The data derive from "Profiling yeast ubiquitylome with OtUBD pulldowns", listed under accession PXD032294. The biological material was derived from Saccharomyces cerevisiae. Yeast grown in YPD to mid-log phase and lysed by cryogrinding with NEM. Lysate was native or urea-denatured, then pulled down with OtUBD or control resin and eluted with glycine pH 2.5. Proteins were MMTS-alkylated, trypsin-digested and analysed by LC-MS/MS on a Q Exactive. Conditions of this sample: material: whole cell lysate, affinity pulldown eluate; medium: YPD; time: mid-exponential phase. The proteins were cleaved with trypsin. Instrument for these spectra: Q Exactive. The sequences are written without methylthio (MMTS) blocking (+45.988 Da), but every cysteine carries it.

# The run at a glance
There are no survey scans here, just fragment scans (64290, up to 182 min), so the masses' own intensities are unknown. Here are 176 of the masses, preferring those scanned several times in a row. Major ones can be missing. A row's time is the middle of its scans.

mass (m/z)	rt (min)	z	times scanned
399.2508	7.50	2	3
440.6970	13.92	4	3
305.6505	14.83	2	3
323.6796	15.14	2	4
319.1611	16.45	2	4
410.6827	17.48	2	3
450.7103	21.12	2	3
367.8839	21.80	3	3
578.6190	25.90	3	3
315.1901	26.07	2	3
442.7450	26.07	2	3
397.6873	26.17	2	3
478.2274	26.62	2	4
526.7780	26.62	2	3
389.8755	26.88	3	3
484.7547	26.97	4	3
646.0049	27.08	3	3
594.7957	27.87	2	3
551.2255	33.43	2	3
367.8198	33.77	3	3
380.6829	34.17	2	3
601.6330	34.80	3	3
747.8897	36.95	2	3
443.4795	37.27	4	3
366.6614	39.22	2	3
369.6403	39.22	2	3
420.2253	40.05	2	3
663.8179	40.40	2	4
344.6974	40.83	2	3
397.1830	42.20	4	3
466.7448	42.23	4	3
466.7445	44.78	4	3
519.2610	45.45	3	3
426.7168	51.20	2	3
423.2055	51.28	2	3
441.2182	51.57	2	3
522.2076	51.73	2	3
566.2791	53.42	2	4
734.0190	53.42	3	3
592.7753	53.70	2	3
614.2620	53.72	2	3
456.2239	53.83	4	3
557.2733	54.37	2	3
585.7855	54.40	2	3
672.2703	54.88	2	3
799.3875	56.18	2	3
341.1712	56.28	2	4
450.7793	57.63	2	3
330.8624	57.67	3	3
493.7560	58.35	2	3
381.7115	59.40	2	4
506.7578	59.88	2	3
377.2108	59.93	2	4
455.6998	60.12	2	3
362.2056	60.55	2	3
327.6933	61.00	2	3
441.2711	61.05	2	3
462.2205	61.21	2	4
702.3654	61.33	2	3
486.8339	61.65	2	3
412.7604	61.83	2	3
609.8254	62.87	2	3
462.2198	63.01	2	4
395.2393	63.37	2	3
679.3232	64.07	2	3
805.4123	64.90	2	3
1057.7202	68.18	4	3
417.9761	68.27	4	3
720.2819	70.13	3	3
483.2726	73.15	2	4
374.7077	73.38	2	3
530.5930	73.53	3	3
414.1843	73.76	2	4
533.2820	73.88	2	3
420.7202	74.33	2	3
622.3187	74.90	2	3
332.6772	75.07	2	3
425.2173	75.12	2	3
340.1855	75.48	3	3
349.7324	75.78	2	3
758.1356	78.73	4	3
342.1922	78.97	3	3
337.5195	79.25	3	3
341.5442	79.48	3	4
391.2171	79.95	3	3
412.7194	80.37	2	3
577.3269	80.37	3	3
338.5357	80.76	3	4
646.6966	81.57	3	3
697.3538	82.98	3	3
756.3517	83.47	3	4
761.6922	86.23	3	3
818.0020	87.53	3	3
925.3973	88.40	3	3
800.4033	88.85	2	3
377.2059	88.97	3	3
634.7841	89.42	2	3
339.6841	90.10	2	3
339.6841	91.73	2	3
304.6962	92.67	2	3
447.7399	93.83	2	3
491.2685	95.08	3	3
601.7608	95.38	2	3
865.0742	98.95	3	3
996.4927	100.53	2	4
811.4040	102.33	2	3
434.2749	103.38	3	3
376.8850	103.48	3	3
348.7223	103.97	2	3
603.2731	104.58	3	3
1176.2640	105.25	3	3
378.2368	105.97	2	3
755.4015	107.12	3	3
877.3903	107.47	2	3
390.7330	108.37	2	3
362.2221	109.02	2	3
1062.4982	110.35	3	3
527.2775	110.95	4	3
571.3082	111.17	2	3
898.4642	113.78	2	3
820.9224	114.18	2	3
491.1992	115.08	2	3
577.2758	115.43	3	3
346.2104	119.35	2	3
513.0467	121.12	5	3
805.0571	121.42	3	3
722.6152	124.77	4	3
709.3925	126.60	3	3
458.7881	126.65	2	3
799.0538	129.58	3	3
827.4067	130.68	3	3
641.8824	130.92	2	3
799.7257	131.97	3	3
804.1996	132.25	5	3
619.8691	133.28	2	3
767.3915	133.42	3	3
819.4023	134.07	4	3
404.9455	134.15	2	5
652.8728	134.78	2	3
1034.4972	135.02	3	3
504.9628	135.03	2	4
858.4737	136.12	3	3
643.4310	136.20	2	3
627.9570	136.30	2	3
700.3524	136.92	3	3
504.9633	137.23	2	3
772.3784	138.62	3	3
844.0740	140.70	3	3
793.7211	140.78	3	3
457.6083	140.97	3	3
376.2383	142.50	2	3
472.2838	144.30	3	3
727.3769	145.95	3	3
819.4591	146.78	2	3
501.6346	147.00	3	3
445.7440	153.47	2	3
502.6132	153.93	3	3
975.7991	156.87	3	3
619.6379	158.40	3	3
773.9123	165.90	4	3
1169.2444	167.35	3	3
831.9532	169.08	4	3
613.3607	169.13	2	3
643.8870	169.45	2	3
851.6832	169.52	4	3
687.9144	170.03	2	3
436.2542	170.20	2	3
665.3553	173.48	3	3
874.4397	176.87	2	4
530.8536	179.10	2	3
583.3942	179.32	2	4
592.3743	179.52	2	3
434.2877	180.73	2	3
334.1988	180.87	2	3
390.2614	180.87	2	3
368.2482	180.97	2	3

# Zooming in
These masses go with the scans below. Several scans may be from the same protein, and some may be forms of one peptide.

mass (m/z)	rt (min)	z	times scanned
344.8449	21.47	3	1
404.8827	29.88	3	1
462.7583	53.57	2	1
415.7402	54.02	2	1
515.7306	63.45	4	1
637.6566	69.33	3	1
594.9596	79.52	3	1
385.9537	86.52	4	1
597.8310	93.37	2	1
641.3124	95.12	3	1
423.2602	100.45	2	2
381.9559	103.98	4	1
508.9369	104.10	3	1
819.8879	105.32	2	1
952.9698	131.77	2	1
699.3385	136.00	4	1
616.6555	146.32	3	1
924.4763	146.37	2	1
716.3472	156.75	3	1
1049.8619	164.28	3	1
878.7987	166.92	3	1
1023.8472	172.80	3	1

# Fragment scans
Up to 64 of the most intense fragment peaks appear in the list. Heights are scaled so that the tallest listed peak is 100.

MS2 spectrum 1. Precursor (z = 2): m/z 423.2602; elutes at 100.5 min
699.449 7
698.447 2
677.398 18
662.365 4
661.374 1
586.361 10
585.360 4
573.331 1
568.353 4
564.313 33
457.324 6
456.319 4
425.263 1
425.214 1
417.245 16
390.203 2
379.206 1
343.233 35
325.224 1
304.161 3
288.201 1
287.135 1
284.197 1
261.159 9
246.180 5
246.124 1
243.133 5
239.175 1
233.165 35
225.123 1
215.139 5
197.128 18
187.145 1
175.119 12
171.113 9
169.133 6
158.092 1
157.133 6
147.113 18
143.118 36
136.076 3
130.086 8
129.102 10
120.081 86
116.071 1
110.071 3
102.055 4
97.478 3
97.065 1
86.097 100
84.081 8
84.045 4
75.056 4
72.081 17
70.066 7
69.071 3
Call: FLEIPVK [99%]
Assigned peaks:
699.449 7 ?
698.447 2 y6+
677.398 18 ?
662.365 4 ?
661.374 1 ?
586.361 10 ?
585.360 4 y5+
573.331 1 ?
568.353 4 ?
564.313 33 ?
457.324 6 ?
456.319 4 y4+
425.263 1 ?
425.214 1 ?
417.245 16 ?
390.203 2 b3+
379.206 1 ?
343.233 35 y3+
325.224 1 y3-H2O+
304.161 3 ?
288.201 1 ?
287.135 1 ?
284.197 1 ?
261.159 9 b2+
246.180 5 y2+
246.124 1 ?
243.133 5 internal-LE
239.175 1 ?
233.165 35 a2+
225.123 1 internal-LE-H2O
215.139 5 internal-LE-CO
197.128 18 internal-PV
187.145 1 ?
175.119 12 ?
171.113 9 ?
169.133 6 internal-PV-CO
158.092 1 ?
157.133 6 ?
147.113 18 y1+
143.118 36 ?
136.076 3 ?
130.086 8 y1-NH3+
129.102 10 y1-H2O+
120.081 86 F immonium
116.071 1 ?
110.071 3 ?
102.055 4 E immonium
97.478 3 ?
97.065 1 ?
86.097 100 L/I immonium
84.081 8 K-NH3 immonium
84.045 4 E-H2O immonium
75.056 4 ?
72.081 17 V immonium
70.066 7 P immonium
69.071 3 ?

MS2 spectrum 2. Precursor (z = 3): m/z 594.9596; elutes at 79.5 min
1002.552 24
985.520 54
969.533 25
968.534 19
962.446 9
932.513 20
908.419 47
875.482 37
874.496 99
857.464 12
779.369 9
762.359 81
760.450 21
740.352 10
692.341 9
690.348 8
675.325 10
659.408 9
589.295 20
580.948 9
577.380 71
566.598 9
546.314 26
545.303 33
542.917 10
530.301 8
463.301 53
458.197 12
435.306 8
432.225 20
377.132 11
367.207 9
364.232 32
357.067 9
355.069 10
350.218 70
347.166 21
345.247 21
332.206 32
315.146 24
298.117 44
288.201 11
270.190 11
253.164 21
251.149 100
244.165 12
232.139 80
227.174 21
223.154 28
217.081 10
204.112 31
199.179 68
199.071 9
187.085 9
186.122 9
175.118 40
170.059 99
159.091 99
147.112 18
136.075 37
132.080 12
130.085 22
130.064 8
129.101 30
Call: KGM[+15.9949]VPYSEISEEEIR [99%]
Assigned peaks:
1002.552 24 ?
985.520 54 ?
969.533 25 ?
968.534 19 ?
962.446 9 ?
932.513 20 ?
908.419 47 b8+
875.482 37 ?
874.496 99 ?
857.464 12 ?
779.369 9 b7+
762.359 81 y6+
760.450 21 ?
740.352 10 ?
692.341 9 b6+
690.348 8 ?
675.325 10 y5+
659.408 9 ?
589.295 20 ?
580.948 9 ?
577.380 71 ?
566.598 9 ?
546.314 26 ?
545.303 33 ?
542.917 10 ?
530.301 8 ?
463.301 53 ?
458.197 12 ?
435.306 8 ?
432.225 20 b4+
377.132 11 ?
367.207 9 ?
364.232 32 ?
357.067 9 ?
355.069 10 ?
350.218 70 ?
347.166 21 ?
345.247 21 ?
332.206 32 ?
315.146 24 b3-H2O+
298.117 44 ?
288.201 11 y2+
270.190 11 y2-H2O+
253.164 21 ?
251.149 100 ?
244.165 12 ?
232.139 80 ?
227.174 21 ?
223.154 28 ?
217.081 10 ?
204.112 31 ?
199.179 68 ?
199.071 9 ?
187.085 9 ?
186.122 9 b2+
175.118 40 y1+
170.059 99 ?
159.091 99 ?
147.112 18 ?
136.075 37 Y immonium
132.080 12 ?
130.085 22 ?
130.064 8 ?
129.101 30 ?

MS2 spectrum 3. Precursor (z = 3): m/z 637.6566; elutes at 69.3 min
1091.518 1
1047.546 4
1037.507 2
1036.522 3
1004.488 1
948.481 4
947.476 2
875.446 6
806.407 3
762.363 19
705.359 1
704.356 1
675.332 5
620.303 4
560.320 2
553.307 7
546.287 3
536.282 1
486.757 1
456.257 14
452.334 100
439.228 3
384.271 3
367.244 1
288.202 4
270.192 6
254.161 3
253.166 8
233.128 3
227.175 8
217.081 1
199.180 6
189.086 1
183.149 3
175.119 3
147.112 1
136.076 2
Against scan 2, this peptide measures about 128.09 Da heavier. Recurring here: that scan's y1+, y2+, y5+ and y6+. Shifted by that mass: scan 2's b4+ to 560.32 (b5+ here), b8+ to 1036.52 (b9+ here).
Call: KKGM[+15.9949]VPYSEISEEEIR [99%]
Assigned peaks:
1091.518 1 y9+
1047.546 4 ?
1037.507 2 ?
1036.522 3 b9+
1004.488 1 y8+
948.481 4 ?
947.476 2 ?
875.446 6 y7+
806.407 3 ?
762.363 19 y6+
705.359 1 ?
704.356 1 ?
675.332 5 y5+
620.303 4 ?
560.320 2 b5+
553.307 7 ?
546.287 3 y4+
536.282 1 ?
486.757 1 ?
456.257 14 ?
452.334 100 ?
439.228 3 ?
384.271 3 ?
367.244 1 ?
288.202 4 y2+
270.192 6 y2-H2O+
254.161 3 ?
253.166 8 ?
233.128 3 ?
227.175 8 ?
217.081 1 ?
199.180 6 ?
189.086 1 ?
183.149 3 ?
175.119 3 y1+
147.112 1 ?
136.076 2 Y immonium

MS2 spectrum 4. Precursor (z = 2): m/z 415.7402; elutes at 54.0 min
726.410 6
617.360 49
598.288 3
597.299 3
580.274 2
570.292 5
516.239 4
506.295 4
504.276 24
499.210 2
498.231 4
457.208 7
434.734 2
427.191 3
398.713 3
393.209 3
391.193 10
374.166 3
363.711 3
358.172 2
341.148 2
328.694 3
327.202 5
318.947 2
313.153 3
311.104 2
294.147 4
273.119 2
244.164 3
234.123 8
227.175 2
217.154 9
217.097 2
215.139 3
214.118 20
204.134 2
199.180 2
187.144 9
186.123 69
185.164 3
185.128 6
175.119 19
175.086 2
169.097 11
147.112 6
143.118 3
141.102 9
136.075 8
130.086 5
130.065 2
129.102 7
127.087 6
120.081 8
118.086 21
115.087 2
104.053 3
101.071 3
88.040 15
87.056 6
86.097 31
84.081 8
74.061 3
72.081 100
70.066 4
Call: NVLLTDR [90%]
Assigned peaks:
726.410 6 ?
617.360 49 y5+
598.288 3 ?
597.299 3 ?
580.274 2 ?
570.292 5 ?
516.239 4 ?
506.295 4 ?
504.276 24 y4+
499.210 2 ?
498.231 4 ?
457.208 7 ?
434.734 2 ?
427.191 3 ?
398.713 3 ?
393.209 3 ?
391.193 10 y3+
374.166 3 y3-NH3+
363.711 3 ?
358.172 2 ?
341.148 2 ?
328.694 3 ?
327.202 5 b3+
318.947 2 ?
313.153 3 ?
311.104 2 ?
294.147 4 ?
273.119 2 y2-NH3+
244.164 3 ?
234.123 8 ?
227.175 2 internal-LL
217.154 9 ?
217.097 2 ?
215.139 3 internal-LT
214.118 20 b2+
204.134 2 ?
199.180 2 internal-LL-CO
187.144 9 internal-LT-CO
186.123 69 a2+
185.164 3 ?
185.128 6 ?
175.119 19 y1+
175.086 2 ?
169.097 11 ?
147.112 6 ?
143.118 3 ?
141.102 9 ?
136.075 8 ?
130.086 5 ?
130.065 2 ?
129.102 7 ?
127.087 6 ?
120.081 8 ?
118.086 21 ?
115.087 2 ?
104.053 3 ?
101.071 3 ?
88.040 15 D immonium
87.056 6 a1+
86.097 31 L/I immonium
84.081 8 ?
74.061 3 T immonium
72.081 100 V immonium
70.066 4 ?

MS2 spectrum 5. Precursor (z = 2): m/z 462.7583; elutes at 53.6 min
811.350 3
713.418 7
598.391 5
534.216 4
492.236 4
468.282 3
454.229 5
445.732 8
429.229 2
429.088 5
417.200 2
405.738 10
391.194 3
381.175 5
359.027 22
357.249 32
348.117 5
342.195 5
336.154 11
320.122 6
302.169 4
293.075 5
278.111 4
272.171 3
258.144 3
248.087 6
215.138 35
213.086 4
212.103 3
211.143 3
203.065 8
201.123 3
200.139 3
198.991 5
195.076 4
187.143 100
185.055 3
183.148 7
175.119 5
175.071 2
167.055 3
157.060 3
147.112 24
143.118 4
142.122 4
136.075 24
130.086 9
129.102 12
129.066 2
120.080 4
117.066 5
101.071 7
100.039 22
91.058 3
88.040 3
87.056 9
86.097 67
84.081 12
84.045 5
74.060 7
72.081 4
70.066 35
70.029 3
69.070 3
Call: NPDLQPIK [90%]
Assigned peaks:
811.350 3 ?
713.418 7 y6+
598.391 5 y5+
534.216 4 ?
492.236 4 ?
468.282 3 y4-NH3+
454.229 5 internal-PDLQ
445.732 8 ?
429.229 2 ?
429.088 5 ?
417.200 2 ?
405.738 10 y7++
391.194 3 ?
381.175 5 ?
359.027 22 ?
357.249 32 y3+
348.117 5 ?
342.195 5 ?
336.154 11 ?
320.122 6 ?
302.169 4 ?
293.075 5 ?
278.111 4 ?
272.171 3 ?
258.144 3 ?
248.087 6 ?
215.138 35 ?
213.086 4 ?
212.103 3 b2+
211.143 3 ?
203.065 8 ?
201.123 3 ?
200.139 3 ?
198.991 5 ?
195.076 4 b2-NH3+
187.143 100 ?
185.055 3 ?
183.148 7 ?
175.119 5 ?
175.071 2 ?
167.055 3 ?
157.060 3 ?
147.112 24 y1+
143.118 4 ?
142.122 4 ?
136.075 24 ?
130.086 9 y1-NH3+
129.102 12 y1-H2O+
129.066 2 ?
120.080 4 ?
117.066 5 ?
101.071 7 Q immonium
100.039 22 ?
91.058 3 ?
88.040 3 D immonium
87.056 9 a1+
86.097 67 L/I immonium
84.081 12 K-NH3 immonium
84.045 5 Q-NH3 immonium
74.060 7 ?
72.081 4 ?
70.066 35 P immonium
70.029 3 ?
69.070 3 ?

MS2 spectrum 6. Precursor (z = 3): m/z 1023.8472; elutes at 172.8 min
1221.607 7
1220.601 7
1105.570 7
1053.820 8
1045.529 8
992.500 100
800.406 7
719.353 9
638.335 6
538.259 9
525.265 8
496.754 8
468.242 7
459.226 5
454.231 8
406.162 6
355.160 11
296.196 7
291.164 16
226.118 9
Call: ISLFEELVDNTIEDTQDIPQEIAYSGK selected as M+2 [85%]
Assigned peaks:
1221.607 7 y11+ isotope
1220.601 7 y11+
1105.570 7 y10+
1053.820 8 ?
1045.529 8 ?
992.500 100 y9+
800.406 7 ?
719.353 9 b6+
638.335 6 y6+
538.259 9 ?
525.265 8 y5+
496.754 8 y9++
468.242 7 internal-IPQE
459.226 5 ?
454.231 8 y4+
406.162 6 ?
355.160 11 internal-PQE
296.196 7 b3-H2O+
291.164 16 y3+
226.118 9 internal-PQ

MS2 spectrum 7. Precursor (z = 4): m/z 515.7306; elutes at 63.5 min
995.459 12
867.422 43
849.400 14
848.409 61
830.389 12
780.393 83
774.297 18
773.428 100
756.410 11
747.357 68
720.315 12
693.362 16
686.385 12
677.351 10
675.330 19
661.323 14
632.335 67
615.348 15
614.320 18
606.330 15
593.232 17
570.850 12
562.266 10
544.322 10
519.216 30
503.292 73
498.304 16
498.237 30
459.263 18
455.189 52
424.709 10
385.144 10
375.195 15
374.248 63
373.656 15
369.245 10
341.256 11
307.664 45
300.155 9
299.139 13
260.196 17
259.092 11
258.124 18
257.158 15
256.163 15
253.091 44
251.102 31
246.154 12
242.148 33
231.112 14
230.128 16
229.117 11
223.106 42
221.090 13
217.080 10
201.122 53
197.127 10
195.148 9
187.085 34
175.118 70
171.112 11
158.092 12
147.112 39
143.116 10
Call: HDDKDYYGAFTDEEARK [99%]
Assigned peaks:
995.459 12 y8+
867.422 43 ?
849.400 14 ?
848.409 61 y7+
830.389 12 y7-H2O+
780.393 83 ?
774.297 18 b6+
773.428 100 ?
756.410 11 ?
747.357 68 y6+
720.315 12 ?
693.362 16 ?
686.385 12 ?
677.351 10 ?
675.330 19 ?
661.323 14 ?
632.335 67 y5+
615.348 15 ?
614.320 18 y5-H2O+
606.330 15 ?
593.232 17 b5-H2O+
570.850 12 ?
562.266 10 y10++
544.322 10 ?
519.216 30 ?
503.292 73 y4+
498.304 16 ?
498.237 30 y8++
459.263 18 ?
455.189 52 internal-YYGA
424.709 10 y7++
385.144 10 ?
375.195 15 ?
374.248 63 y3+
373.656 15 ?
369.245 10 ?
341.256 11 ?
307.664 45 y5-H2O++
300.155 9 ?
299.139 13 ?
260.196 17 ?
259.092 11 ?
258.124 18 ?
257.158 15 ?
256.163 15 ?
253.091 44 b2+
251.102 31 ?
246.154 12 ?
242.148 33 ?
231.112 14 ?
230.128 16 ?
229.117 11 ?
223.106 42 ?
221.090 13 ?
217.080 10 ?
201.122 53 ?
197.127 10 ?
195.148 9 ?
187.085 34 ?
175.118 70 ?
171.112 11 ?
158.092 12 ?
147.112 39 y1+
143.116 10 ?

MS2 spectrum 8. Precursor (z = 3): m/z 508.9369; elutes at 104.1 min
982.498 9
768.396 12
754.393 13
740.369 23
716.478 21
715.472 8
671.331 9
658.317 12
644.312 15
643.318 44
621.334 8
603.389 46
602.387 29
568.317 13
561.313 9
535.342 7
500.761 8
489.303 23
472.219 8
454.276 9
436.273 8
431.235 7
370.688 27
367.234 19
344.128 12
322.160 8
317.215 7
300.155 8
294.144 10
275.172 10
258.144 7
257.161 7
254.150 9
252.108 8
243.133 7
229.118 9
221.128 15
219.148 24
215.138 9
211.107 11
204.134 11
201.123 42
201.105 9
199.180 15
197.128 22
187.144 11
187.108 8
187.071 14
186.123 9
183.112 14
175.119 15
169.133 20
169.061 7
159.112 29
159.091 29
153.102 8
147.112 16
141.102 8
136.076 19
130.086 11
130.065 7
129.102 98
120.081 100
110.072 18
Call: SVKPMDIWNHIGK [99%]
Assigned peaks:
982.498 9 y8+
768.396 12 ?
754.393 13 y6+
740.369 23 ?
716.478 21 ?
715.472 8 ?
671.331 9 ?
658.317 12 b6+
644.312 15 ?
643.318 44 ?
621.334 8 ?
603.389 46 ?
602.387 29 ?
568.317 13 y5+
561.313 9 ?
535.342 7 ?
500.761 8 ?
489.303 23 ?
472.219 8 ?
454.276 9 y4+
436.273 8 ?
431.235 7 ?
370.688 27 ?
367.234 19 ?
344.128 12 ?
322.160 8 ?
317.215 7 y3+
300.155 8 ?
294.144 10 ?
275.172 10 ?
258.144 7 ?
257.161 7 ?
254.150 9 ?
252.108 8 ?
243.133 7 ?
229.118 9 ?
221.128 15 ?
219.148 24 ?
215.138 9 ?
211.107 11 ?
204.134 11 y2+
201.123 42 ?
201.105 9 ?
199.180 15 ?
197.128 22 ?
187.144 11 ?
187.108 8 b2+
187.071 14 ?
186.123 9 y2-H2O+
183.112 14 ?
175.119 15 ?
169.133 20 ?
169.061 7 ?
159.112 29 y3++
159.091 29 W immonium
153.102 8 ?
147.112 16 y1+
141.102 8 ?
136.076 19 ?
130.086 11 y1-NH3+
130.065 7 ?
129.102 98 y1-H2O+
120.081 100 ?
110.072 18 H immonium

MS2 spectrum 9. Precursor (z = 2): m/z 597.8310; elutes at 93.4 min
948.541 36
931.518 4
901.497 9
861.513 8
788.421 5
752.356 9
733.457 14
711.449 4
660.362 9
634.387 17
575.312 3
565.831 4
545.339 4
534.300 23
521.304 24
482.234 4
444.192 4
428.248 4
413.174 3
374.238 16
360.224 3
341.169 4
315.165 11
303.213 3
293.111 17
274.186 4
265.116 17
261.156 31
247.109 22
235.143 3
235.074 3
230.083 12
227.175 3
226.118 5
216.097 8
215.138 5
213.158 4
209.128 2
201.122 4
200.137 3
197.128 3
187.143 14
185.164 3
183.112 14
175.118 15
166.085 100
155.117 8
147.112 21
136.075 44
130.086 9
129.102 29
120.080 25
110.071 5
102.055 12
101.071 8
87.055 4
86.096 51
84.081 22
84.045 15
Call: VM[+15.9949]SQVLFLNK [99%]
Assigned peaks:
948.541 36 y8+
931.518 4 y8-NH3+
901.497 9 ?
861.513 8 y7+
788.421 5 ?
752.356 9 ?
733.457 14 y6+
711.449 4 ?
660.362 9 ?
634.387 17 y5+
575.312 3 ?
565.831 4 precursor-CH4SO++
545.339 4 ?
534.300 23 ?
521.304 24 y4+
482.234 4 ?
444.192 4 b4-H2O+
428.248 4 internal-SQVL
413.174 3 ?
374.238 16 y3+
360.224 3 internal-VLF
341.169 4 ?
315.165 11 internal-SQV
303.213 3 ?
293.111 17 ?
274.186 4 ?
265.116 17 ?
261.156 31 y2+
247.109 22 b2+
235.143 3 ?
235.074 3 ?
230.083 12 ?
227.175 3 ?
226.118 5 ?
216.097 8 ?
215.138 5 ?
213.158 4 ?
209.128 2 ?
201.122 4 ?
200.137 3 ?
197.128 3 ?
187.143 14 ?
185.164 3 ?
183.112 14 b2-CH4SO+
175.118 15 ?
166.085 100 ?
155.117 8 ?
147.112 21 y1+
136.075 44 ?
130.086 9 y1-NH3+
129.102 29 y1-H2O+
120.080 25 F immonium
110.071 5 ?
102.055 12 ?
101.071 8 Q immonium
87.055 4 N immonium
86.096 51 L/I immonium
84.081 22 K-NH3 immonium
84.045 15 Q-NH3 immonium

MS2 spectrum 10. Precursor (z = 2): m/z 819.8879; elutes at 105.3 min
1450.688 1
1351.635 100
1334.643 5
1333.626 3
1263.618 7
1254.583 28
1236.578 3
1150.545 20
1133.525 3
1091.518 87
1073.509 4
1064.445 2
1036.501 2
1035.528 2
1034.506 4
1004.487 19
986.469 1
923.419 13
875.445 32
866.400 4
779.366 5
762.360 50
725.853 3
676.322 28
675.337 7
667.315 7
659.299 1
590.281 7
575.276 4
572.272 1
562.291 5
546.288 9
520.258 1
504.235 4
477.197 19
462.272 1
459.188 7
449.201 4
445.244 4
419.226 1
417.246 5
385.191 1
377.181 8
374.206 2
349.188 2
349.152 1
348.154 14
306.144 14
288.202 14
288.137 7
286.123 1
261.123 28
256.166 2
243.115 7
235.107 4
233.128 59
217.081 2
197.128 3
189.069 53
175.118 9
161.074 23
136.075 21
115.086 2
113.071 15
Against scan 2, the neutral mass is about 144.10 Da lighter. Recurring here: scan 2's y1+, y2+ and y6+. Shifted by that mass: scan 2's b4+ to 288.14 (b3+ here).
Call: GMVPYSEISEEEIR [99%]
Assigned peaks:
1450.688 1 ?
1351.635 100 y11+
1334.643 5 ?
1333.626 3 y11-H2O+
1263.618 7 ?
1254.583 28 y10+
1236.578 3 y10-H2O+
1150.545 20 ?
1133.525 3 ?
1091.518 87 y9+
1073.509 4 y9-H2O+
1064.445 2 ?
1036.501 2 ?
1035.528 2 ?
1034.506 4 ?
1004.487 19 y8+
986.469 1 y8-H2O+
923.419 13 ?
875.445 32 y7+
866.400 4 ?
779.366 5 ?
762.360 50 y6+
725.853 3 y12++
676.322 28 y11++
675.337 7 ?
667.315 7 y11-H2O++
659.299 1 ?
590.281 7 internal-PYSEI
575.276 4 ?
572.272 1 ?
562.291 5 ?
546.288 9 y4+
520.258 1 ?
504.235 4 ?
477.197 19 internal-PYSE
462.272 1 ?
459.188 7 ?
449.201 4 ?
445.244 4 ?
419.226 1 ?
417.246 5 y3+
385.191 1 b4+
377.181 8 ?
374.206 2 ?
349.188 2 ?
349.152 1 ?
348.154 14 internal-PYS
306.144 14 ?
288.202 14 y2+
288.137 7 b3+
286.123 1 ?
261.123 28 internal-PY
256.166 2 ?
243.115 7 ?
235.107 4 ?
233.128 59 internal-PY-CO
217.081 2 internal-SE
197.128 3 internal-VP
189.069 53 b2+
175.118 9 y1+
161.074 23 a2+
136.075 21 Y immonium
115.086 2 ?
113.071 15 ?

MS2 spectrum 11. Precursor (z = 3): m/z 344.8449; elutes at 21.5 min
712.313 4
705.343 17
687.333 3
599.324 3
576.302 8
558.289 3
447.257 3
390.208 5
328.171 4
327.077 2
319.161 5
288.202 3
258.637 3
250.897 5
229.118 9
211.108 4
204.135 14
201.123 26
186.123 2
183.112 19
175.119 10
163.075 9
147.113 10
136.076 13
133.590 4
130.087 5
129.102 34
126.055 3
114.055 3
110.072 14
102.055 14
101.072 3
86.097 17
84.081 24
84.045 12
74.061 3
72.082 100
Call: VEVEEKDGK [99%]
Assigned peaks:
712.313 4 ?
705.343 17 y6+
687.333 3 y6-H2O+
599.324 3 ?
576.302 8 y5+
558.289 3 y5-H2O+
447.257 3 y4+
390.208 5 ?
328.171 4 ?
327.077 2 ?
319.161 5 y3+
288.202 3 ?
258.637 3 ?
250.897 5 ?
229.118 9 b2+
211.108 4 b2-H2O+
204.135 14 y2+
201.123 26 a2+
186.123 2 y2-H2O+
183.112 19 ?
175.119 10 ?
163.075 9 ?
147.113 10 y1+
136.076 13 ?
133.590 4 ?
130.087 5 y1-NH3+
129.102 34 y1-H2O+
126.055 3 ?
114.055 3 ?
110.072 14 ?
102.055 14 E immonium
101.072 3 ?
86.097 17 ?
84.081 24 K-NH3 immonium
84.045 12 E-H2O immonium
74.061 3 y1++
72.082 100 V immonium

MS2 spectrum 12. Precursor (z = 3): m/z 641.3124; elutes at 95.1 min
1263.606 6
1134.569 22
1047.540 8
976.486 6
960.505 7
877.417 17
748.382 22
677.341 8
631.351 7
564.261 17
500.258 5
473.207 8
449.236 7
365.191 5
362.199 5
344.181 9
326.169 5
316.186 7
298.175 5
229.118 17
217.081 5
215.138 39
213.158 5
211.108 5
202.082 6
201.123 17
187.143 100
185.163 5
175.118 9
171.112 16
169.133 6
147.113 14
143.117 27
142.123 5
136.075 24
Call: AVSNTPVEM[+15.9949]VEALDSSQK selected as M+1 [98%]
Assigned peaks:
1263.606 6 ?
1134.569 22 ?
1047.540 8 ?
976.486 6 y9+
960.505 7 ?
877.417 17 y8+
748.382 22 y7+
677.341 8 y6+
631.351 7 ?
564.261 17 y5+
500.258 5 ?
473.207 8 internal-PVEM[+15.9949]
449.236 7 y4+
365.191 5 ?
362.199 5 y3+
344.181 9 ?
326.169 5 internal-PVE
316.186 7 ?
298.175 5 internal-TPV
229.118 17 ?
217.081 5 ?
215.138 39 ?
213.158 5 ?
211.108 5 ?
202.082 6 ?
201.123 17 ?
187.143 100 ?
185.163 5 ?
175.118 9 ?
171.112 16 b2+
169.133 6 ?
147.113 14 y1+
143.117 27 a2+
142.123 5 ?
136.075 24 ?

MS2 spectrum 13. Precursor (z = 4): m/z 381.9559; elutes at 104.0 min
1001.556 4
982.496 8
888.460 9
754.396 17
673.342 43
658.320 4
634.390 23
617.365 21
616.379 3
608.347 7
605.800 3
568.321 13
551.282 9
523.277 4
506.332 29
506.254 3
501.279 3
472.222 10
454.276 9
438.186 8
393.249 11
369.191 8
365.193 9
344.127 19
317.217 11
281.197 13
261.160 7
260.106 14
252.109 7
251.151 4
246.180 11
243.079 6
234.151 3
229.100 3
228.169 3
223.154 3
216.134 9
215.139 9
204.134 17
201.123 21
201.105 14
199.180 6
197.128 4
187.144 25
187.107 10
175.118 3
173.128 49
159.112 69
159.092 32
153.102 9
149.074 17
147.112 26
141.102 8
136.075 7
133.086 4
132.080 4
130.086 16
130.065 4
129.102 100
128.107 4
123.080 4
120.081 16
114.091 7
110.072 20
The same neutral mass as scan 8, at another charge and at about the same time. Recurring here: scan 8's y1+, y2+, y3+, y3++, y4+, y5+, y6+ and y8+.
Call: SVKPMDIWNHIGK [99%]
Assigned peaks:
1001.556 4 ?
982.496 8 y8+
888.460 9 ?
754.396 17 y6+
673.342 43 ?
658.320 4 b6+
634.390 23 ?
617.365 21 ?
616.379 3 ?
608.347 7 ?
605.800 3 y10++
568.321 13 y5+
551.282 9 ?
523.277 4 ?
506.332 29 ?
506.254 3 ?
501.279 3 ?
472.222 10 internal-KPMD
454.276 9 y4+
438.186 8 internal-WNH
393.249 11 ?
369.191 8 y6-NH3++
365.193 9 internal-NHI
344.127 19 internal-PMD
317.217 11 y3+
281.197 13 ?
261.160 7 ?
260.106 14 ?
252.109 7 ?
251.151 4 ?
246.180 11 ?
243.079 6 ?
234.151 3 ?
229.100 3 ?
228.169 3 ?
223.154 3 ?
216.134 9 ?
215.139 9 ?
204.134 17 y2+
201.123 21 ?
201.105 14 ?
199.180 6 ?
197.128 4 ?
187.144 25 ?
187.107 10 b2+
175.118 3 ?
173.128 49 ?
159.112 69 y3++
159.092 32 W immonium
153.102 9 ?
149.074 17 ?
147.112 26 y1+
141.102 8 ?
136.075 7 ?
133.086 4 ?
132.080 4 ?
130.086 16 y1-NH3+
130.065 4 ?
129.102 100 y1-H2O+
128.107 4 ?
123.080 4 ?
120.081 16 ?
114.091 7 ?
110.072 20 H immonium

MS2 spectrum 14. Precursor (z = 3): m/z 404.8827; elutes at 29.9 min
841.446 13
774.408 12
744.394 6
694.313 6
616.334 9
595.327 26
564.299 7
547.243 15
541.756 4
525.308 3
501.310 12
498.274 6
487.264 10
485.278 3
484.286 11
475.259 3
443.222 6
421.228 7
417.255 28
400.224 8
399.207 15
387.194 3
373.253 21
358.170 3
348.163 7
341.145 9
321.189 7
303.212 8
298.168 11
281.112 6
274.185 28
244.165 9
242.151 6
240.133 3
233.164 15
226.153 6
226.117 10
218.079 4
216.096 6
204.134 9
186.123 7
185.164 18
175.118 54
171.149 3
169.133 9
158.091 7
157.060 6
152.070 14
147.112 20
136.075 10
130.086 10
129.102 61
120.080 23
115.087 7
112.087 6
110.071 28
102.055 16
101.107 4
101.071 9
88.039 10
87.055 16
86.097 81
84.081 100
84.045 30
Call: NEKPQDQVVR [99%]
Assigned peaks:
841.446 13 y7+
774.408 12 ?
744.394 6 y6+
694.313 6 b6-H2O+
616.334 9 y5+
595.327 26 ?
564.299 7 ?
547.243 15 ?
541.756 4 ?
525.308 3 ?
501.310 12 y4+
498.274 6 ?
487.264 10 ?
485.278 3 y8++
484.286 11 y4-NH3+
475.259 3 ?
443.222 6 ?
421.228 7 y7++
417.255 28 ?
400.224 8 ?
399.207 15 precursor-NH3+++
387.194 3 ?
373.253 21 y3+
358.170 3 ?
348.163 7 ?
341.145 9 internal-PQD
321.189 7 ?
303.212 8 ?
298.168 11 ?
281.112 6 ?
274.185 28 y2+
244.165 9 ?
242.151 6 ?
240.133 3 ?
233.164 15 ?
226.153 6 ?
226.117 10 b4-H2O++
218.079 4 ?
216.096 6 a2+
204.134 9 ?
186.123 7 ?
185.164 18 ?
175.118 54 y1+
171.149 3 ?
169.133 9 ?
158.091 7 y1-NH3+
157.060 6 ?
152.070 14 ?
147.112 20 ?
136.075 10 ?
130.086 10 ?
129.102 61 ?
120.080 23 ?
115.087 7 ?
112.087 6 R-NH3 immonium
110.071 28 ?
102.055 16 E immonium
101.107 4 K immonium
101.071 9 Q immonium
88.039 10 D immonium
87.055 16 a1+
86.097 81 ?
84.081 100 K-NH3 immonium
84.045 30 E-H2O immonium

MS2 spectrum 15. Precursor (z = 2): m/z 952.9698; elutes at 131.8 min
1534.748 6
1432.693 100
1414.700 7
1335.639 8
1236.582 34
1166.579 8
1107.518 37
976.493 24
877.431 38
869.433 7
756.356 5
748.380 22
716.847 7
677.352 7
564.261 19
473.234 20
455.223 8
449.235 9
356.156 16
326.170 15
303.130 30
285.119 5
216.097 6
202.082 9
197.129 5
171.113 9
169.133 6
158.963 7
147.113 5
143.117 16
Call: AVSNTPVEMVEALDSSQK [99%]
Assigned peaks:
1534.748 6 ?
1432.693 100 y13+
1414.700 7 y13-H2O+
1335.639 8 y12+
1236.582 34 y11+
1166.579 8 ?
1107.518 37 y10+
976.493 24 y9+
877.431 38 y8+
869.433 7 ?
756.356 5 ?
748.380 22 y7+
716.847 7 y13++
677.352 7 y6+
564.261 19 y5+
473.234 20 b5+
455.223 8 b5-H2O+
449.235 9 y4+
356.156 16 ?
326.170 15 internal-PVE
303.130 30 internal-SNT
285.119 5 internal-SNT-H2O
216.097 6 internal-NT
202.082 9 internal-SN
197.129 5 internal-PV
171.113 9 b2+
169.133 6 internal-PV-CO
158.963 7 ?
147.113 5 y1+
143.117 16 a2+

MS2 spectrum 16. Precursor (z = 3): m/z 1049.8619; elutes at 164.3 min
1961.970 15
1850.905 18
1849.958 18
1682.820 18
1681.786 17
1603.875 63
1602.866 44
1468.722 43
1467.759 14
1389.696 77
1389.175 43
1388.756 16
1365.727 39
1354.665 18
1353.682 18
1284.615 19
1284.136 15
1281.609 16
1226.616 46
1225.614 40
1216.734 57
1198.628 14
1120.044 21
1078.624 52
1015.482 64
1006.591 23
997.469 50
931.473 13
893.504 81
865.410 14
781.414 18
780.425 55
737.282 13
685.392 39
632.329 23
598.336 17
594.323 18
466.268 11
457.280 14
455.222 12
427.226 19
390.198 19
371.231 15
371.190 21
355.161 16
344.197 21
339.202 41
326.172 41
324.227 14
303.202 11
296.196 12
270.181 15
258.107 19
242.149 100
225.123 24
Call: HLSIFNSESPIQLSNDCPLILSVQYVGK [90%]
Assigned peaks:
1961.970 15 ?
1850.905 18 ?
1849.958 18 ?
1682.820 18 ?
1681.786 17 ?
1603.875 63 ?
1602.866 44 ?
1468.722 43 ?
1467.759 14 ?
1389.696 77 ?
1389.175 43 ?
1388.756 16 ?
1365.727 39 y12+
1354.665 18 ?
1353.682 18 b12+
1284.615 19 ?
1284.136 15 ?
1281.609 16 ?
1226.616 46 b11+ isotope
1225.614 40 b11+
1216.734 57 y11+
1198.628 14 ?
1120.044 21 ?
1078.624 52 ?
1015.482 64 b9+
1006.591 23 y9+
997.469 50 b9-H2O+
931.473 13 ?
893.504 81 y8+
865.410 14 ?
781.414 18 ?
780.425 55 y7+
737.282 13 ?
685.392 39 ?
632.329 23 ?
598.336 17 b5+
594.323 18 y5+
466.268 11 y4+
457.280 14 ?
455.222 12 ?
427.226 19 ?
390.198 19 ?
371.231 15 ?
371.190 21 ?
355.161 16 ?
344.197 21 ?
339.202 41 internal-PIQ
326.172 41 ?
324.227 14 internal-PLI
303.202 11 y3+
296.196 12 ?
270.181 15 ?
258.107 19 ?
242.149 100 ?
225.123 24 y4-NH3++

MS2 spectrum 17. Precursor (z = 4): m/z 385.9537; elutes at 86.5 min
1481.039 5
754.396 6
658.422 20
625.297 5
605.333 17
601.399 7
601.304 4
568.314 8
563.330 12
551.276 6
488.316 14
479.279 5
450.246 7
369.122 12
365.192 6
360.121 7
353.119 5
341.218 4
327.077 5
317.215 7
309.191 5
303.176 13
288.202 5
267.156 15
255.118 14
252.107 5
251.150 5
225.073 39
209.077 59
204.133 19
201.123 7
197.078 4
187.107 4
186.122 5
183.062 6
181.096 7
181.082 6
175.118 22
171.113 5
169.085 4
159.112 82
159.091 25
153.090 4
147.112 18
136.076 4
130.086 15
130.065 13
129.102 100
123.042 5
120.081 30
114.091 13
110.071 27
Against scan 13, this peptide measures about 15.99 Da heavier. The peaks in common include scan 13's b2+, y1+, y2+, y3+, y3++, y5+ and y6+.
Call: SVKPM[+15.9949]DIWNHIGK [99%]
Assigned peaks:
1481.039 5 ?
754.396 6 y6+
658.422 20 ?
625.297 5 ?
605.333 17 ?
601.399 7 ?
601.304 4 ?
568.314 8 y5+
563.330 12 ?
551.276 6 ?
488.316 14 ?
479.279 5 ?
450.246 7 ?
369.122 12 ?
365.192 6 internal-NHI
360.121 7 internal-PM[+15.9949]D
353.119 5 ?
341.218 4 ?
327.077 5 ?
317.215 7 y3+
309.191 5 ?
303.176 13 ?
288.202 5 ?
267.156 15 ?
255.118 14 ?
252.107 5 ?
251.150 5 ?
225.073 39 ?
209.077 59 ?
204.133 19 y2+
201.123 7 ?
197.078 4 ?
187.107 4 b2+
186.122 5 y2-H2O+
183.062 6 ?
181.096 7 ?
181.082 6 ?
175.118 22 ?
171.113 5 ?
169.085 4 ?
159.112 82 y3++
159.091 25 W immonium
153.090 4 ?
147.112 18 y1+
136.076 4 ?
130.086 15 y1-NH3+
130.065 13 ?
129.102 100 y1-H2O+
123.042 5 ?
120.081 30 ?
114.091 13 ?
110.071 27 H immonium

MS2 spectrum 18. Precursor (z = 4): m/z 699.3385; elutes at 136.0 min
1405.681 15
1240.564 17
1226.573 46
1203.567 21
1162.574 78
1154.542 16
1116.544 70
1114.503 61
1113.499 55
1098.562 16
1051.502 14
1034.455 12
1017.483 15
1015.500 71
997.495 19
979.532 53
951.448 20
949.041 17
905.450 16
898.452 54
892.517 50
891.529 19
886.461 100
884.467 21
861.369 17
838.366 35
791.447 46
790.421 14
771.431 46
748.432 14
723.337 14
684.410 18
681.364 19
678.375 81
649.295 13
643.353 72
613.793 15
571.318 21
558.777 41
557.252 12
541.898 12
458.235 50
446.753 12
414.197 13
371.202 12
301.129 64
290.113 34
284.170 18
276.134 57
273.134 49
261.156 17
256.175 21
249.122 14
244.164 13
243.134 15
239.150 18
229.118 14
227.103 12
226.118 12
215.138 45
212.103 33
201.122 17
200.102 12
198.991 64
Call: unidentified

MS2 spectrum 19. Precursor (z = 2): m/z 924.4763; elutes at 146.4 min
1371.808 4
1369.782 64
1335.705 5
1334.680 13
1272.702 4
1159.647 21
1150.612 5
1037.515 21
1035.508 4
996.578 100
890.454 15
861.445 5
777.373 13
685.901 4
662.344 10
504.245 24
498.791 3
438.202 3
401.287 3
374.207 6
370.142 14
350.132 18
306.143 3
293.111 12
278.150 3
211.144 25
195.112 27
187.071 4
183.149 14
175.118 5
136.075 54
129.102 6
Call: DAYEPLYPQQLEILR [99%]
Assigned peaks:
1371.808 4 ?
1369.782 64 y11+
1335.705 5 ?
1334.680 13 ?
1272.702 4 ?
1159.647 21 y9+
1150.612 5 ?
1037.515 21 ?
1035.508 4 ?
996.578 100 y8+
890.454 15 ?
861.445 5 ?
777.373 13 ?
685.901 4 ?
662.344 10 ?
504.245 24 ?
498.791 3 y8++
438.202 3 ?
401.287 3 y3+
374.207 6 internal-PLY
370.142 14 ?
350.132 18 b3+
306.143 3 ?
293.111 12 internal-YE
278.150 3 ?
211.144 25 internal-PL
195.112 27 ?
187.071 4 b2+
183.149 14 internal-PL-CO
175.118 5 y1+
136.075 54 Y immonium
129.102 6 ?

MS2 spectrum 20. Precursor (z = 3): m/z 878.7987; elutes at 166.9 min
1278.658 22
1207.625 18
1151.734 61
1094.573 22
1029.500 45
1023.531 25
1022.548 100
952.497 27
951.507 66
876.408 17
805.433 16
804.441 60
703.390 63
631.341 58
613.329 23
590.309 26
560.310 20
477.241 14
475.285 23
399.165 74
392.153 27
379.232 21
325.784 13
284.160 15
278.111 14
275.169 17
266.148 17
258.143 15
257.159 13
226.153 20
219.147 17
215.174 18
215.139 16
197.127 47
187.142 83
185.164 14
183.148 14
Call: TIPVSIYAPWDIANAAFTLDTVQK [90%]
Assigned peaks:
1278.658 22 y12+
1207.625 18 y11+
1151.734 61 ?
1094.573 22 ?
1029.500 45 ?
1023.531 25 ?
1022.548 100 y9+
952.497 27 ?
951.507 66 y8+
876.408 17 ?
805.433 16 ?
804.441 60 y7+
703.390 63 y6+
631.341 58 internal-PVSIYA
613.329 23 ?
590.309 26 y5+
560.310 20 ?
477.241 14 ?
475.285 23 y4+
399.165 74 internal-PWD
392.153 27 ?
379.232 21 ?
325.784 13 ?
284.160 15 internal-PVS
278.111 14 ?
275.169 17 y2+
266.148 17 internal-PVS-H2O
258.143 15 y2-NH3+
257.159 13 y2-H2O+
226.153 20 ?
219.147 17 ?
215.174 18 ?
215.139 16 b2+
197.127 47 b2-H2O+
187.142 83 a2+
185.164 14 ?
183.148 14 ?

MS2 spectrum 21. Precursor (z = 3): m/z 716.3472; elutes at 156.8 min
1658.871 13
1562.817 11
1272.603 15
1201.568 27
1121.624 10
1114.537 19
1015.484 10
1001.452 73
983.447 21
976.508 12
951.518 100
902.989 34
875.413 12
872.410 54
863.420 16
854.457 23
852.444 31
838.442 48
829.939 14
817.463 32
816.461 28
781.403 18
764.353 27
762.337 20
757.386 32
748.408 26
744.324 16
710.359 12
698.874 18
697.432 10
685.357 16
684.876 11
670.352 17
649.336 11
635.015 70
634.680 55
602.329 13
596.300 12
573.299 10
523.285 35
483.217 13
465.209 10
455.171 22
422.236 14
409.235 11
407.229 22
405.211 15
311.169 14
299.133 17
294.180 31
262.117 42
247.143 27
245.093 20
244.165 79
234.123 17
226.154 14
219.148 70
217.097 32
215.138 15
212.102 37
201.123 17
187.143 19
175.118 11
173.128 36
Call: FNPNSTTLASIEDSFTQFK [99%]
Assigned peaks:
1658.871 13 ?
1562.817 11 ?
1272.603 15 y11+
1201.568 27 y10+
1121.624 10 ?
1114.537 19 y9+
1015.484 10 b10-H2O+
1001.452 73 y8+
983.447 21 y8-H2O+
976.508 12 ?
951.518 100 ?
902.989 34 ?
875.413 12 b8+
872.410 54 y7+
863.420 16 ?
854.457 23 ?
852.444 31 ?
838.442 48 ?
829.939 14 ?
817.463 32 ?
816.461 28 ?
781.403 18 ?
764.353 27 ?
762.337 20 b7+
757.386 32 y6+
748.408 26 ?
744.324 16 b7-H2O+
710.359 12 ?
698.874 18 ?
697.432 10 ?
685.357 16 ?
684.876 11 ?
670.352 17 y5+
649.336 11 ?
635.015 70 ?
634.680 55 ?
602.329 13 ?
596.300 12 ?
573.299 10 ?
523.285 35 y4+
483.217 13 ?
465.209 10 ?
455.171 22 ?
422.236 14 y3+
409.235 11 ?
407.229 22 ?
405.211 15 y3-NH3+
311.169 14 ?
299.133 17 internal-PNS
294.180 31 y2+
262.117 42 b2+
247.143 27 ?
245.093 20 b2-NH3+
244.165 79 ?
234.123 17 a2+
226.154 14 ?
219.148 70 ?
217.097 32 ?
215.138 15 ?
212.102 37 ?
201.123 17 ?
187.143 19 ?
175.118 11 ?
173.128 36 ?

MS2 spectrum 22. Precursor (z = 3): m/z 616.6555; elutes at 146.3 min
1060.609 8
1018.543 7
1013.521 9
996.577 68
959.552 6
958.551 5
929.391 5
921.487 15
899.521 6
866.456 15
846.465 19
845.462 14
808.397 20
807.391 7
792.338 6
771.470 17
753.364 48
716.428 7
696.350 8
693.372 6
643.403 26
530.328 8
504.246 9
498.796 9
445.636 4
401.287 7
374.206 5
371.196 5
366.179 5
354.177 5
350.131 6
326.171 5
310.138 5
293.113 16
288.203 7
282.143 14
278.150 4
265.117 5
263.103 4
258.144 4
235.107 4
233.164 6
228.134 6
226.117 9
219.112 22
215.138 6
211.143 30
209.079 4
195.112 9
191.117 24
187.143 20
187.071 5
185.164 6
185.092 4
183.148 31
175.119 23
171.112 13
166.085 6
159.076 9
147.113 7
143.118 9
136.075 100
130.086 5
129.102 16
Same neutral mass as scan 19, in a different charge state and at about the same time. Shared peaks include scan 19's b2+, b3+, y1+, y3+, y8+ and y8++.
Call: DAYEPLYPQQLEILR [99%]
Assigned peaks:
1060.609 8 ?
1018.543 7 ?
1013.521 9 ?
996.577 68 y8+
959.552 6 ?
958.551 5 ?
929.391 5 ?
921.487 15 ?
899.521 6 y7+
866.456 15 ?
846.465 19 ?
845.462 14 ?
808.397 20 ?
807.391 7 ?
792.338 6 ?
771.470 17 y6+
753.364 48 ?
716.428 7 ?
696.350 8 ?
693.372 6 ?
643.403 26 y5+
530.328 8 y4+
504.246 9 ?
498.796 9 y8++
445.636 4 ?
401.287 7 y3+
374.206 5 internal-PLY
371.196 5 ?
366.179 5 ?
354.177 5 internal-PQQ
350.131 6 b3+
326.171 5 ?
310.138 5 ?
293.113 16 ?
288.203 7 y2+
282.143 14 ?
278.150 4 ?
265.117 5 ?
263.103 4 ?
258.144 4 ?
235.107 4 ?
233.164 6 ?
228.134 6 ?
226.117 9 ?
219.112 22 ?
215.138 6 ?
211.143 30 ?
209.079 4 ?
195.112 9 ?
191.117 24 ?
187.143 20 ?
187.071 5 b2+
185.164 6 ?
185.092 4 ?
183.148 31 ?
175.119 23 y1+
171.112 13 ?
166.085 6 ?
159.076 9 a2+
147.113 7 ?
143.118 9 ?
136.075 100 Y immonium
130.086 5 ?
129.102 16 ?
Probable second peptide in the scan: AFFLGYMINR [z=2] - 219.11 (b2+) | 366.18 (b3+) | 696.35 (y5+) | 753.36 (y6+) | 866.46 (y7+) | 1013.52 (y8+)

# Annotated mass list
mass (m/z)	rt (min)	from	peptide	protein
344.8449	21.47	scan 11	VEVEEKDGK	TMA108
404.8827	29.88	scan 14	NEKPQDQVVR	TMA108
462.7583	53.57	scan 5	NPDLQPIK	THI7 (or a close relative)
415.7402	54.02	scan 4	NVLLTDR	TMA108
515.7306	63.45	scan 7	HDDKDYYGAFTDEEARK	THI7 (or a close relative)
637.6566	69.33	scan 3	KKGM[+15.9949]VPYSEISEEEIR	THI7 (or a close relative)
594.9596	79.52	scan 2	KGM[+15.9949]VPYSEISEEEIR	THI7 (or a close relative)
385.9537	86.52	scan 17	SVKPM[+15.9949]DIWNHIGK	TMA108
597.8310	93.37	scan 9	VM[+15.9949]SQVLFLNK	TMA108
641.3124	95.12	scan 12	AVSNTPVEM[+15.9949]VEALDSSQK selected as M+1	TMA108
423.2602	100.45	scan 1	FLEIPVK	THI7 (or a close relative)
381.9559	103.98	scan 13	SVKPMDIWNHIGK	TMA108
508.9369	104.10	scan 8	SVKPMDIWNHIGK	TMA108
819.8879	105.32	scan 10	GMVPYSEISEEEIR	THI7 (or a close relative)
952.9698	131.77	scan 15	AVSNTPVEMVEALDSSQK	TMA108
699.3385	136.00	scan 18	unlabelled	-
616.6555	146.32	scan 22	DAYEPLYPQQLEILR	FIS1
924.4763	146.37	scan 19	DAYEPLYPQQLEILR	FIS1
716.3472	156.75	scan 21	FNPNSTTLASIEDSFTQFK	TMA108
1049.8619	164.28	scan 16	HLSIFNSESPIQLSNDCPLILSVQYVGK	TMA108
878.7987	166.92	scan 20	TIPVSIYAPWDIANAAFTLDTVQK	TMA108
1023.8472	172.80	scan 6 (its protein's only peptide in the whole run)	ISLFEELVDNTIEDTQDIPQEIAYSGK selected as M+2	RMD1 (rests on one peptide)

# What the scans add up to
- Scans 1, 2, 3, 5, 7 and 10: 6 peptides of Thiamine transporter (THI7, Q05998). These scans cover residues 13-19, 29-36 and 510-541 of its 598 residues. Each could also come from a close relative.
- Scans 4, 8, 9, 11, 12, 13, 14, 15, 16, 17, 20 and 21: 9 peptides of Protein TMA108 (TMA108, P40462). These scans cover residues 42-60, 91-118, 187-204, 241-264, 460-472, 497-505, 549-555, 702-711 and 842-851 of its 946 residues.